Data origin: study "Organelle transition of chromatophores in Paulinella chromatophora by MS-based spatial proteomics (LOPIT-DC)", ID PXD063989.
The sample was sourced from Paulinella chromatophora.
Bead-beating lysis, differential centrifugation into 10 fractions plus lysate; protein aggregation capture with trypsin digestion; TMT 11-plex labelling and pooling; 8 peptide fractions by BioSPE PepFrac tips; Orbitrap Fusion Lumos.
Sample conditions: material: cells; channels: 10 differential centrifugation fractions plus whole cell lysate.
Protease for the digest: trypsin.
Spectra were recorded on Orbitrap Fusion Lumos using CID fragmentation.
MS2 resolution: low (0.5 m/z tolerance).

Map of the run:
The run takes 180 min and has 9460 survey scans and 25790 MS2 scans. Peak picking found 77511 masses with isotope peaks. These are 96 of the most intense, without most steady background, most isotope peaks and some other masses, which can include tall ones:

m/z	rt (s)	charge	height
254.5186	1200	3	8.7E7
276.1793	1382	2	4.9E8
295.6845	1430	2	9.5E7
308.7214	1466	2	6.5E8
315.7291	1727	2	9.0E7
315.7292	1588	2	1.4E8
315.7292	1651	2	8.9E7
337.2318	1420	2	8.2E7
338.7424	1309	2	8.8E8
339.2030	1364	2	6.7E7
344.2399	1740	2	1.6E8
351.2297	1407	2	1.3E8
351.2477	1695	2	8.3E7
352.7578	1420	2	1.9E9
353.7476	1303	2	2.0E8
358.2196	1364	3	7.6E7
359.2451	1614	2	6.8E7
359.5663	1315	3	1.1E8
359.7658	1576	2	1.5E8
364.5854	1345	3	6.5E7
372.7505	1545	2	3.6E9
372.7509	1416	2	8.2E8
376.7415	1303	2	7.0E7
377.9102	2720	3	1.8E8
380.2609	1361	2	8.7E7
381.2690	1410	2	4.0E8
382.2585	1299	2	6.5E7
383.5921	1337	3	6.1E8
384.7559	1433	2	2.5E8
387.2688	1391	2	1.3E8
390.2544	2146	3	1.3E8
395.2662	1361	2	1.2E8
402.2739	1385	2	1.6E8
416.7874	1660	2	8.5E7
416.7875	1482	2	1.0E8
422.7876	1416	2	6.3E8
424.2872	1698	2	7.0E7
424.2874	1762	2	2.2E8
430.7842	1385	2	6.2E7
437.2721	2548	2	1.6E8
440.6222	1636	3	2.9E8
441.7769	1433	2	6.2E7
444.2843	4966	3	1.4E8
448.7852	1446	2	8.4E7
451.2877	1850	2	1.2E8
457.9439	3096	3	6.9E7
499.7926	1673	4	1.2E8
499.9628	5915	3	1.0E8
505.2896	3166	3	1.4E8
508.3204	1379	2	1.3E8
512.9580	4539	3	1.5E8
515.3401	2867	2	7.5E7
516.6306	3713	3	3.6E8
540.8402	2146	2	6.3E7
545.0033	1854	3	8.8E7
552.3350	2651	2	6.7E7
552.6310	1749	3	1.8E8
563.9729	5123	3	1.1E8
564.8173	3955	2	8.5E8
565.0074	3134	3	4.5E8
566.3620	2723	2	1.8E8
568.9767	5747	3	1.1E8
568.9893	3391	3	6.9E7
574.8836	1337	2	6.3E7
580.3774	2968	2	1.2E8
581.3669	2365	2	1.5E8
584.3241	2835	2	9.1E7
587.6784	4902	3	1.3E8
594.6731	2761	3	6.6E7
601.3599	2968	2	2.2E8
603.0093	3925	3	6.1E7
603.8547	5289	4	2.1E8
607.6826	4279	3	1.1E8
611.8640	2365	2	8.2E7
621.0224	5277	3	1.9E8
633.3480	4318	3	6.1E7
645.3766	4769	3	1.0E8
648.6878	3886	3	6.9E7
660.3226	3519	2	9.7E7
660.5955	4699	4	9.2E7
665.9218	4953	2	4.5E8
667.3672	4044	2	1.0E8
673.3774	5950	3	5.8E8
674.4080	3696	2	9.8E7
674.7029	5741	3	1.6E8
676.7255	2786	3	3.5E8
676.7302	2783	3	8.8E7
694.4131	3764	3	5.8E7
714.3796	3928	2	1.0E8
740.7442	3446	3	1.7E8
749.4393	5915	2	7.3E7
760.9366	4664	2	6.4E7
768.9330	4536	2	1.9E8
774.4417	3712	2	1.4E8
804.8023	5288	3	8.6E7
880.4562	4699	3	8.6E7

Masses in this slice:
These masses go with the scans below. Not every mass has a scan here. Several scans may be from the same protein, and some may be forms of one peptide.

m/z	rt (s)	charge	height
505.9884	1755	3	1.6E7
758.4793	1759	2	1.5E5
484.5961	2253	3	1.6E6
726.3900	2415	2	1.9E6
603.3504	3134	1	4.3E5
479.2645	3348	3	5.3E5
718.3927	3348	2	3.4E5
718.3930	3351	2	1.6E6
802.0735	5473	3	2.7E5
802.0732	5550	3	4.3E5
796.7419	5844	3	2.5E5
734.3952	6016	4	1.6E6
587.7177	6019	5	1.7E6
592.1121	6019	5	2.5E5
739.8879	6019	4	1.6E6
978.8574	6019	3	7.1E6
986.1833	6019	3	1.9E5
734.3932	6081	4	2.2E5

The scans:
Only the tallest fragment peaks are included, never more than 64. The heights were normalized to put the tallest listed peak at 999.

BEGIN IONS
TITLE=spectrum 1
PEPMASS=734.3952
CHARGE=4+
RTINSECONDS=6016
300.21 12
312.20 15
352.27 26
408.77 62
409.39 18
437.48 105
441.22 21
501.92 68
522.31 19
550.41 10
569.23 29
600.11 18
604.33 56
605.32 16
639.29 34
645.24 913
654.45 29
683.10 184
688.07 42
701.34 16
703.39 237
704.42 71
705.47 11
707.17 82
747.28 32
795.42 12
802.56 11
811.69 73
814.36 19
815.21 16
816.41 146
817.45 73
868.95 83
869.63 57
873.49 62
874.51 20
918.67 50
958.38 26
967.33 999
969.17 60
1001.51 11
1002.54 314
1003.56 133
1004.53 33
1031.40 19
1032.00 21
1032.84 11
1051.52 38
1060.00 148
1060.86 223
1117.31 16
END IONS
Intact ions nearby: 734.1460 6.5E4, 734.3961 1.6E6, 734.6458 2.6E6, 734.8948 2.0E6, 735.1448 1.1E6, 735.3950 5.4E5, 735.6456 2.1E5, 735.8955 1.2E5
Matched peaks:
* 654.45 = y12++
* 683.10 = y13++
* 868.95 = y16++
* 918.67 = y17++
* 967.33 = y18++
* 645.24 = y18+++
* 1032.00 = y19++
* 1060.00 = y20++
* 707.17 = y20+++
* 604.33 = b3
* 703.39 = b4
* 816.41 = b5
* 873.49 = b6
* 437.48 = b6++
* 1002.54 = b7
* 605.32 = b3 13C
* 704.42 = b4 13C
* 817.45 = b5 13C
* 874.51 = b6 13C
* 1003.56 = b7 13C
Match: [+229.1629]-IFNVLGEPVDEQGPVNTTTTAPIHR (prob. 99%)
From: ATP synthase subunit beta (atpB, B1X3Z5, Paulinella chromatophora)

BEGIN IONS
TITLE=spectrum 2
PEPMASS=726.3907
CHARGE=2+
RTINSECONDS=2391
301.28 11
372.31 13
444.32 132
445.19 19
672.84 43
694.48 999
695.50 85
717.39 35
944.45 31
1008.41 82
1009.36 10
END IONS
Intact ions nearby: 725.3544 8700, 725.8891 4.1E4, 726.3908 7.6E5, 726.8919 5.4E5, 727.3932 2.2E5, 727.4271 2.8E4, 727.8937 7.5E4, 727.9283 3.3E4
Matched peaks:
* 444.32 = y4
* 301.28 = b1
* 1008.41 = b8
* 372.31 = a2
* 717.39 = p-H2O++
* 445.19 = y4 13C
* 1009.36 = b8 13C
Match: [+229.1629]-AVAM[+15.9949]SSTDGLVR (prob. 60%)
From: ATP synthase subunit beta (atpB, B1X3Z5, Paulinella chromatophora), if the peptide is right

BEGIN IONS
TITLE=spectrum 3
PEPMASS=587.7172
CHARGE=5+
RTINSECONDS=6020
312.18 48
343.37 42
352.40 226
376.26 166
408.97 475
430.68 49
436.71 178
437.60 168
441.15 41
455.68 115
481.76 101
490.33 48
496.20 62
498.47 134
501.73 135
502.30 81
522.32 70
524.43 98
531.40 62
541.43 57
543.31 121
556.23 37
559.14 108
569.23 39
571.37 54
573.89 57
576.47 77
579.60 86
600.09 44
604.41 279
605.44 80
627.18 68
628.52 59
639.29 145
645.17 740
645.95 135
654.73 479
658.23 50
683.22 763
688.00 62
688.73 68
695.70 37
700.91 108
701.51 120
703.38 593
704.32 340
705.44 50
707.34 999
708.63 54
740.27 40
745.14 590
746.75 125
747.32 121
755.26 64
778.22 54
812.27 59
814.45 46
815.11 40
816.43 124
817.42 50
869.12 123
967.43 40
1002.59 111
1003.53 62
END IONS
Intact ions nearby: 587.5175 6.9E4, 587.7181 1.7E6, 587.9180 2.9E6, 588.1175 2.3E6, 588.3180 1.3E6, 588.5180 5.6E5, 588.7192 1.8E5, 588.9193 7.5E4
Same neutral mass as scan 1, in a different charge state and at about the same time. Recurring here: that scan's b4, b5, b7, y12++, y13++, y16++, y18+++ and y20+++.
Matched peaks:
* 312.18 = y2
* 522.32 = y4
* 654.73 = y12++
* 436.71 = y12+++
* 683.22 = y13++
* 455.68 = y13+++
* 746.75 = y14++
* 498.47 = y14+++
* 869.12 = y16++
* 645.17 = y18+++
* 707.34 = y20+++
* 745.14 = y21+++
* 343.37 = b1
* 490.33 = b2
* 604.41 = b3
* 703.38 = b4
* 352.40 = b4++
* 816.43 = b5
* 408.97 = b5++
* 1002.59 = b7
* 814.45 = b13++
* 605.44 = b3 13C
* 704.32 = b4 13C
* 817.42 = b5 13C
* 1003.53 = b7 13C
Match: [+229.1629]-IFNVLGEPVDEQGPVNTTTTAPIHR (prob. 99%)
From: ATP synthase subunit beta (atpB, B1X3Z5, Paulinella chromatophora)

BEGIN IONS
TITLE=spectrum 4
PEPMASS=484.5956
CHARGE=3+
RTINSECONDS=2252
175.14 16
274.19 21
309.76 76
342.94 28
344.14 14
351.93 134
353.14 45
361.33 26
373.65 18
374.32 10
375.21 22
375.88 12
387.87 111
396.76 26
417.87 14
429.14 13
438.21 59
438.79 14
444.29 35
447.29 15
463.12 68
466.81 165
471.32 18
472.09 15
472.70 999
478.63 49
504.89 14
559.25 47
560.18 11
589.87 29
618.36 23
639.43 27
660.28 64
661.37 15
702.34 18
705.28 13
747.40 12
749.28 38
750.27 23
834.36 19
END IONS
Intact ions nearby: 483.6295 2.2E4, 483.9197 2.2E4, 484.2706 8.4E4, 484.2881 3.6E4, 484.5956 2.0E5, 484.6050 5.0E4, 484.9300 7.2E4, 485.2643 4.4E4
Matched peaks:
* 274.19 = y2
* 444.29 = y4
* 559.25 = y5
* 660.28 = y6
* 747.40 = y7
* 618.36 = b4
* 396.76 = b6++
* 589.87 = b10++
* 639.43 = b11++
* 387.87 = b6-H2O++
* 438.21 = b7-H2O++
* 478.63 = p-H2O+++
* 560.18 = y5 13C
* 661.37 = y6 13C
Match: [+229.1629]-AVAM[+15.9949]SSTDGLVR (prob. 80%); or [+229.1629]-AVSMSSTDGLVR (prob. 10%)
From: ATP synthase subunit beta (atpB, B1X3Z5, Paulinella chromatophora), if the peptide is right

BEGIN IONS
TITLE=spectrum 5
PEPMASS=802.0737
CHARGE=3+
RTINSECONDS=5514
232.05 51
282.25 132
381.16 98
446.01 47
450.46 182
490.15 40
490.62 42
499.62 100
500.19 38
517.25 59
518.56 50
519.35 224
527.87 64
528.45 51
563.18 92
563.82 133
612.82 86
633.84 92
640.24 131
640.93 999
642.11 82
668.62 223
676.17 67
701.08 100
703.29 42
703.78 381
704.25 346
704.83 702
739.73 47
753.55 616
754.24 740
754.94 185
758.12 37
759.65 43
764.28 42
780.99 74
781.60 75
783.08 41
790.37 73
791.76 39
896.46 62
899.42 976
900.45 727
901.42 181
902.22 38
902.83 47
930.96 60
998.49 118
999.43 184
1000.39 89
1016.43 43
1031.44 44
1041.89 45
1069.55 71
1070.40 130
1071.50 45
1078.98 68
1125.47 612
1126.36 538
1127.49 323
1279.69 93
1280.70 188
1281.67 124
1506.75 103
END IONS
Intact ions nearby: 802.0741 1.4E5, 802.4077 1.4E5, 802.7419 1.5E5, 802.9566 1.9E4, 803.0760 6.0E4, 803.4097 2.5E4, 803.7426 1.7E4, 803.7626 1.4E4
Matched peaks:
* 232.05 = y2
* 517.25 = y5
* 703.29 = y7
* 899.42 = y9
* 450.46 = y9++
* 998.49 = y10
* 1069.55 = y11
* 1279.69 = y13
* 640.24 = y13++
* 676.17 = y14++
* 704.83 = y15++
* 754.94 = y16++
* 563.18 = b3
* 282.25 = b3++
* 896.46 = b6
* 1125.47 = b9
* 668.62 = b11++
* 703.78 = b12++
* 753.55 = b13++
* 499.62 = y10++ or b7++
* 1126.36 = b9 13C
Match: [+229.1629]-GM[+15.9949]EAM[+15.9949]DTGAPIAVPVGEATLGR (prob. 99%)
From: ATP synthase subunit beta (atpB, B1X3Z5, Paulinella chromatophora)

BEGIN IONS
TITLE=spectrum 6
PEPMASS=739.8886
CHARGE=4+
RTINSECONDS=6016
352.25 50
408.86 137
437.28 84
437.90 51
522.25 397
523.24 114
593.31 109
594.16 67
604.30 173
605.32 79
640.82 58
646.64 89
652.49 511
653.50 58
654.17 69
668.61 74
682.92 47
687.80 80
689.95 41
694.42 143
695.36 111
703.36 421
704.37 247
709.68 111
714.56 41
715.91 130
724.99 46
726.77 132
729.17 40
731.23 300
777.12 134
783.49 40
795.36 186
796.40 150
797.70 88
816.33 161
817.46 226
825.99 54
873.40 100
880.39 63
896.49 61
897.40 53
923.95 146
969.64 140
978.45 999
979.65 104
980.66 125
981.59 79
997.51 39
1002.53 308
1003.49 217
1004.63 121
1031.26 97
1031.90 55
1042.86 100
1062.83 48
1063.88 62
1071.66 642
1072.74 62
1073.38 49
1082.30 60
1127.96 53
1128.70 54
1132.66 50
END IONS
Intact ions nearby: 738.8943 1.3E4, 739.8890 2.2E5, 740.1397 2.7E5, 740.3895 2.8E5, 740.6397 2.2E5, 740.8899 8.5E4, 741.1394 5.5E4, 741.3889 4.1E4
Against scan 1, the neutral mass is about 21.97 Da heavier. Recurring here: that scan's b3, b4, b6, b7 and y13++. Shifted by that mass, divided by the ion's charge: that scan's y18++ to 978.45, y18+++ to 652.49, y19++ to 1042.86.
Matched peaks:
* 522.25 = y4
* 593.31 = y5
* 694.42 = y6
* 795.36 = y7
* 896.49 = y8
* 997.51 = y9
* 682.92 = y13++
* 978.45 = y18++
* 652.49 = y18+++
* 1042.86 = y19++
* 604.30 = b3
* 703.36 = b4
* 408.86 = b5++
* 873.40 = b6
* 1002.53 = b7
* 923.95 = b15++
* 980.66 = b16++
* 1031.26 = b17++
* 816.33 = b13-H2O++ or b5
* 523.24 = y4 13C
* 605.32 = b3 13C
* 704.37 = b4 13C
* 1003.49 = b7 13C
Match: [+229.1629]-IFNVLGEPVDEQGPVNTTTTAPIHR with a sodium ion in place of a proton (+21.982 Da) (unlocalised) (prob. 90%)
From: ATP synthase subunit beta (atpB, B1X3Z5, Paulinella chromatophora)

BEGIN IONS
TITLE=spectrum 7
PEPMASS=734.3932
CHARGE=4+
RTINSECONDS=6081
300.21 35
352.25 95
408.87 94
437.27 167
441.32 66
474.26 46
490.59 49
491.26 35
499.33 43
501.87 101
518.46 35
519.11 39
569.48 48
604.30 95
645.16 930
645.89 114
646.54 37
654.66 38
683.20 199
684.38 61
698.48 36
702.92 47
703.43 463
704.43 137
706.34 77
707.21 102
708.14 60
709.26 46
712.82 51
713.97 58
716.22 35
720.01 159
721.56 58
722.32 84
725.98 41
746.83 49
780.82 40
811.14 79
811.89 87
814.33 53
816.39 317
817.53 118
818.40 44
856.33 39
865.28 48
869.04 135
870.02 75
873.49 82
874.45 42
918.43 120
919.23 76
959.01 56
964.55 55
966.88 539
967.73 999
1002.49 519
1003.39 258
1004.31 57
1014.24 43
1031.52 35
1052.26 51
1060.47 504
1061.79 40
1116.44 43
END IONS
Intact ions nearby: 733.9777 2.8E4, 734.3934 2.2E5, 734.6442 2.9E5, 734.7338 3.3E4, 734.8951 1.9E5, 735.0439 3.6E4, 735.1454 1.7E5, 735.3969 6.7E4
Same neutral mass as scan 3, at another charge. Shared peaks include that scan's b5++, b7, b13++, y13++, y14++, y16++, y18+++ and y20+++.
Matched peaks:
* 683.20 = y13++
* 746.83 = y14++
* 811.89 = y15++
* 869.04 = y16++
* 918.43 = y17++
* 966.88 = y18++
* 645.16 = y18+++
* 1031.52 = y19++
* 1060.47 = y20++
* 707.21 = y20+++
* 1116.44 = y21++
* 604.30 = b3
* 703.43 = b4
* 352.25 = b4++
* 816.39 = b5
* 408.87 = b5++
* 873.49 = b6
* 437.27 = b6++
* 1002.49 = b7
* 501.87 = b7++
* 814.33 = b13++
* 704.43 = b4 13C
* 817.53 = b5 13C
* 874.45 = b6 13C
* 1003.39 = b7 13C
Match: [+229.1629]-IFNVLGEPVDEQGPVNTTTTAPIHR (prob. 99%)
From: ATP synthase subunit beta (atpB, B1X3Z5, Paulinella chromatophora)

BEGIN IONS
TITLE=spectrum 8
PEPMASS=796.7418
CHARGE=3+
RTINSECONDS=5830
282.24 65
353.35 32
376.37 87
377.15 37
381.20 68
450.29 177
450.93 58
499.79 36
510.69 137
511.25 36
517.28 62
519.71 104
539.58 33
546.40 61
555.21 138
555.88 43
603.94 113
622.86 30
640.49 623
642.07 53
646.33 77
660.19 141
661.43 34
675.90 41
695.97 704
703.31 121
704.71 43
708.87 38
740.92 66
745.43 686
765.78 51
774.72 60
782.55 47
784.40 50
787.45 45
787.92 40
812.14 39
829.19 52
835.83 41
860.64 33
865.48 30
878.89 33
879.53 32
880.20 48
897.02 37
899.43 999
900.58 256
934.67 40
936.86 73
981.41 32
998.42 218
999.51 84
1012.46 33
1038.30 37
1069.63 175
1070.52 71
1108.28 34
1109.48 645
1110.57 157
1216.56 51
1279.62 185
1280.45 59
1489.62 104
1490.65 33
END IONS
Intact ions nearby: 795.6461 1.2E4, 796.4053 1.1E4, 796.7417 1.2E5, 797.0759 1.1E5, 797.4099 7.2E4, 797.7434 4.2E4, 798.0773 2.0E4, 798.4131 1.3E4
Compared with scan 5, the neutral mass is about 16.00 Da lighter. The peaks in common include scan 5's y7, y9, y9++, y10, y11, y13, y13++ and y14++. Moved by the same mass, divided by the ion's charge: scan 5's b6 to 880.20, b9 to 1109.48, b11++ to 660.19, b12++ to 695.97, b13++ to 745.43.
Matched peaks:
* 517.28 = y5
* 646.33 = y6
* 703.31 = y7
* 899.43 = y9
* 450.29 = y9++
* 998.42 = y10
* 499.79 = y10++
* 1069.63 = y11
* 1279.62 = y13
* 640.49 = y13++
* 675.90 = y14++
* 880.20 = b6
* 981.41 = b7
* 1038.30 = b8
* 519.71 = b8++
* 1109.48 = b9
* 555.21 = b9++
* 603.94 = b10++
* 660.19 = b11++
* 695.97 = b12++
* 1489.62 = b13
* 745.43 = b13++
* 784.40 = y8-H2O
* 900.58 = y9 13C
* 999.51 = y10 13C
* 1070.52 = y11 13C
* 1110.57 = b9 13C
* 1280.45 = y13 13C
* 1490.65 = b13 13C
Match: [+229.1629]-GM[+15.9949]EAMDTGAPIAVPVGEATLGR (prob. 65%); or [+229.1629]-GMEAM[+15.9949]DTGAPIAVPVGEATLGR (prob. 35%)
From: ATP synthase subunit beta (atpB, B1X3Z5, Paulinella chromatophora)

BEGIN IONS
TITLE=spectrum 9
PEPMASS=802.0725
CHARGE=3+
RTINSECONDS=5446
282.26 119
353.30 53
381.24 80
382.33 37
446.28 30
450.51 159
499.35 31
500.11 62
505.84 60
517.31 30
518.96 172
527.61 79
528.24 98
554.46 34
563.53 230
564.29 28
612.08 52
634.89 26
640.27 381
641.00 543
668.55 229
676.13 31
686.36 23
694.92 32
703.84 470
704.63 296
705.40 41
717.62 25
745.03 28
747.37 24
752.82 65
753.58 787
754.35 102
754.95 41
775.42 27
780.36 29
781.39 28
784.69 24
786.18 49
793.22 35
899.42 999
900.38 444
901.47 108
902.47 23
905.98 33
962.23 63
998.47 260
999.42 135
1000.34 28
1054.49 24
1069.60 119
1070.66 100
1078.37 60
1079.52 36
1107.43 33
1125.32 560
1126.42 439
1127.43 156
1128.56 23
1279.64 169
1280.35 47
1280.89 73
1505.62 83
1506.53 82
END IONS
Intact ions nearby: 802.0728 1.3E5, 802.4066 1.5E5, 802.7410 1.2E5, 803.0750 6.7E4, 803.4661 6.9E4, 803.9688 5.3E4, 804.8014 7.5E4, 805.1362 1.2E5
The same precursor as scan 5. The peaks in common include that scan's y9, y9++, y10, y11, y13, y13++, y14++ and y16++.
Matched peaks:
* 446.28 = y4
* 517.31 = y5
* 899.42 = y9
* 450.51 = y9++
* 998.47 = y10
* 1069.60 = y11
* 1279.64 = y13
* 640.27 = y13++
* 676.13 = y14++
* 754.95 = y16++
* 282.26 = b3++
* 1054.49 = b8
* 1125.32 = b9
* 668.55 = b11++
* 703.84 = b12++
* 1505.62 = b13
* 753.58 = b13++
* 686.36 = y7-NH3
* 1107.43 = b9-H2O
* 694.92 = b12-H2O++
* 900.38 = y9 13C
* 999.42 = y10 13C
* 1070.66 = y11 13C
* 1126.42 = b9 13C
* 1506.53 = b13 13C
Match: [+229.1629]-GM[+15.9949]EAM[+15.9949]DTGAPIAVPVGEATLGR (prob. 99%)
From: ATP synthase subunit beta (atpB, B1X3Z5, Paulinella chromatophora)

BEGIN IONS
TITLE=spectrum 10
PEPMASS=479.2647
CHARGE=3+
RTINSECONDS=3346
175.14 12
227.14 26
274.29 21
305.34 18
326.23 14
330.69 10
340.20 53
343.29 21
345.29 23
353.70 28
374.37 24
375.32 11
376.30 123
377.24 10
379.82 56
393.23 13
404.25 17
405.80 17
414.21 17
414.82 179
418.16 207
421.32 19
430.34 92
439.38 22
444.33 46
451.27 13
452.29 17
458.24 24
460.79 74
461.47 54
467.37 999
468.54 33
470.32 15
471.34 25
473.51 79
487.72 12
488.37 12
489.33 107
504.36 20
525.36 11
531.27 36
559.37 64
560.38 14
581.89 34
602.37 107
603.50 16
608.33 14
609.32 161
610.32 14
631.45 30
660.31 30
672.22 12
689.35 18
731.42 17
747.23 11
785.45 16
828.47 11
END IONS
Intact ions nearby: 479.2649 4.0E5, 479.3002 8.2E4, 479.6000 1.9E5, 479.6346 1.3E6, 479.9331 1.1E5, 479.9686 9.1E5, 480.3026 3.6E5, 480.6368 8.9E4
Matched peaks:
* 274.29 = y2
* 444.33 = y4
* 559.37 = y5
* 660.31 = y6
* 374.37 = y7++
* 418.16 = y8++
* 471.34 = b3
* 602.37 = b4
* 439.38 = b7++
* 581.89 = b10++
* 631.45 = b11++
* 379.82 = b6-H2O++
* 430.34 = b7-H2O++
* 560.38 = y5 13C
* 603.50 = b4 13C
Match: [+229.1629]-AVAMSSTDGLVR (prob. 99%)
From: ATP synthase subunit beta (atpB, B1X3Z5, Paulinella chromatophora)

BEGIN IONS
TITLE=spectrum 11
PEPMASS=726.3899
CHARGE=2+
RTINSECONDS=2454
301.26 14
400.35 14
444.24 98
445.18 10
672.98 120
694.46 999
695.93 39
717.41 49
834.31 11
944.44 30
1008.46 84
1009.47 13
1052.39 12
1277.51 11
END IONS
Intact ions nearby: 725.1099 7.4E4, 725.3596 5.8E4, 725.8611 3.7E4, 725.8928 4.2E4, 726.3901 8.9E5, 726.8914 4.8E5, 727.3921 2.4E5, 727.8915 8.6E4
Matched peaks:
* 444.24 = y4
* 301.26 = b1
* 1008.46 = b8
* 1277.51 = b11
* 717.41 = p-H2O++
* 445.18 = y4 13C
* 1009.47 = b8 13C
Match: [+229.1629]-AVAM[+15.9949]SSTDGLVR (prob. 55%); or [+229.1629]-AVSMSSTDGLVR (prob. 35%)
From: ATP synthase subunit beta (atpB, B1X3Z5, Paulinella chromatophora), if the peptide is right

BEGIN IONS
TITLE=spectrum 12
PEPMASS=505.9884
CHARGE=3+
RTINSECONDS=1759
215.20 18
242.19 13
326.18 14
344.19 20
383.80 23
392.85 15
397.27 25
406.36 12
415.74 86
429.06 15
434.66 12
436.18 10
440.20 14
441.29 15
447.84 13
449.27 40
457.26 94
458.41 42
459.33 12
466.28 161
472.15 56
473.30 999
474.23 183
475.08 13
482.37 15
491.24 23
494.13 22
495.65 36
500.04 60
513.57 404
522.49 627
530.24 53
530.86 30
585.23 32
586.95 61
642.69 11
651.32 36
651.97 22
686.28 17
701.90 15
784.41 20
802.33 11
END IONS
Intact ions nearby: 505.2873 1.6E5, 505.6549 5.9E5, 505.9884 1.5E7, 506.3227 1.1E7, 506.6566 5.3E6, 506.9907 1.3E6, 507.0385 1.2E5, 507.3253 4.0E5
Matched peaks:
* 473.30 = y2
* 415.74 = y3++
* 466.28 = y4++
* 530.24 = y5++
* 586.95 = y6++
* 651.32 = y7++
* 457.26 = b4
* 585.23 = b5
* 522.49 = b7++
* 513.57 = b7-H2O++
* 500.04 = p-H2O+++
* 474.23 = y2 13C
Match: LTELQTK[+229.1629]PK[+229.1629] (prob. 99%)
From: ATP synthase subunit beta (atpB, B1X3Z5, Paulinella chromatophora)

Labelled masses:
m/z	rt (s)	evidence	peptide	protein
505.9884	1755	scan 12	LTELQTK[+229.1629]PK[+229.1629]	atpB
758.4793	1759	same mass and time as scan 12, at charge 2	LTELQTK[+229.1629]PK[+229.1629]	atpB
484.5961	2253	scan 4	[+229.1629]-AVAM[+15.9949]SSTDGLVR (uncertain)	atpB, if the peptide is right
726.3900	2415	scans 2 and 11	[+229.1629]-AVAM[+15.9949]SSTDGLVR (uncertain)	atpB, if the peptide is right
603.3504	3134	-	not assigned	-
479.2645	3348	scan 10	[+229.1629]-AVAMSSTDGLVR	atpB
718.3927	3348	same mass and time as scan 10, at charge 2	[+229.1629]-AVAMSSTDGLVR	atpB
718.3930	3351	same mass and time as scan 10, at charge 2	[+229.1629]-AVAMSSTDGLVR	atpB
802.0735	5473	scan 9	[+229.1629]-GM[+15.9949]EAM[+15.9949]DTGAPIAVPVGEATLGR	atpB
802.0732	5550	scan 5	[+229.1629]-GM[+15.9949]EAM[+15.9949]DTGAPIAVPVGEATLGR	atpB
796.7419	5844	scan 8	[+229.1629]-GM[+15.9949]EAMDTGAPIAVPVGEATLGR (site uncertain)	atpB
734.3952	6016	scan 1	[+229.1629]-IFNVLGEPVDEQGPVNTTTTAPIHR	atpB
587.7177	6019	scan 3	[+229.1629]-IFNVLGEPVDEQGPVNTTTTAPIHR	atpB
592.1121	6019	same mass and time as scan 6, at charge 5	[+229.1629]-IFNVLGEPVDEQGPVNTTTTAPIHR, carrying a sodium ion in place of a proton (+21.982 Da) at an undetermined site	atpB
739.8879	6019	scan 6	[+229.1629]-IFNVLGEPVDEQGPVNTTTTAPIHR plus a sodium ion in place of a proton (+21.982 Da), site not determined	atpB
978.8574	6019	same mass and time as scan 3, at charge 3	[+229.1629]-IFNVLGEPVDEQGPVNTTTTAPIHR	atpB
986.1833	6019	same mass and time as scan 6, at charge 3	[+229.1629]-IFNVLGEPVDEQGPVNTTTTAPIHR with a sodium ion in place of a proton (+21.982 Da); the site is not settled	atpB
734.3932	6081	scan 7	[+229.1629]-IFNVLGEPVDEQGPVNTTTTAPIHR	atpB

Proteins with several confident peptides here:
- Scans 1, 3, 5, 6, 7, 8, 9, 10 and 12: 4 peptides of ATP synthase subunit beta (atpB, B1X3Z5, Paulinella chromatophora). These scans cover residues 68-126 and 131-139 of its 488 residues. Scans 2, 4 and 11 may belong here too.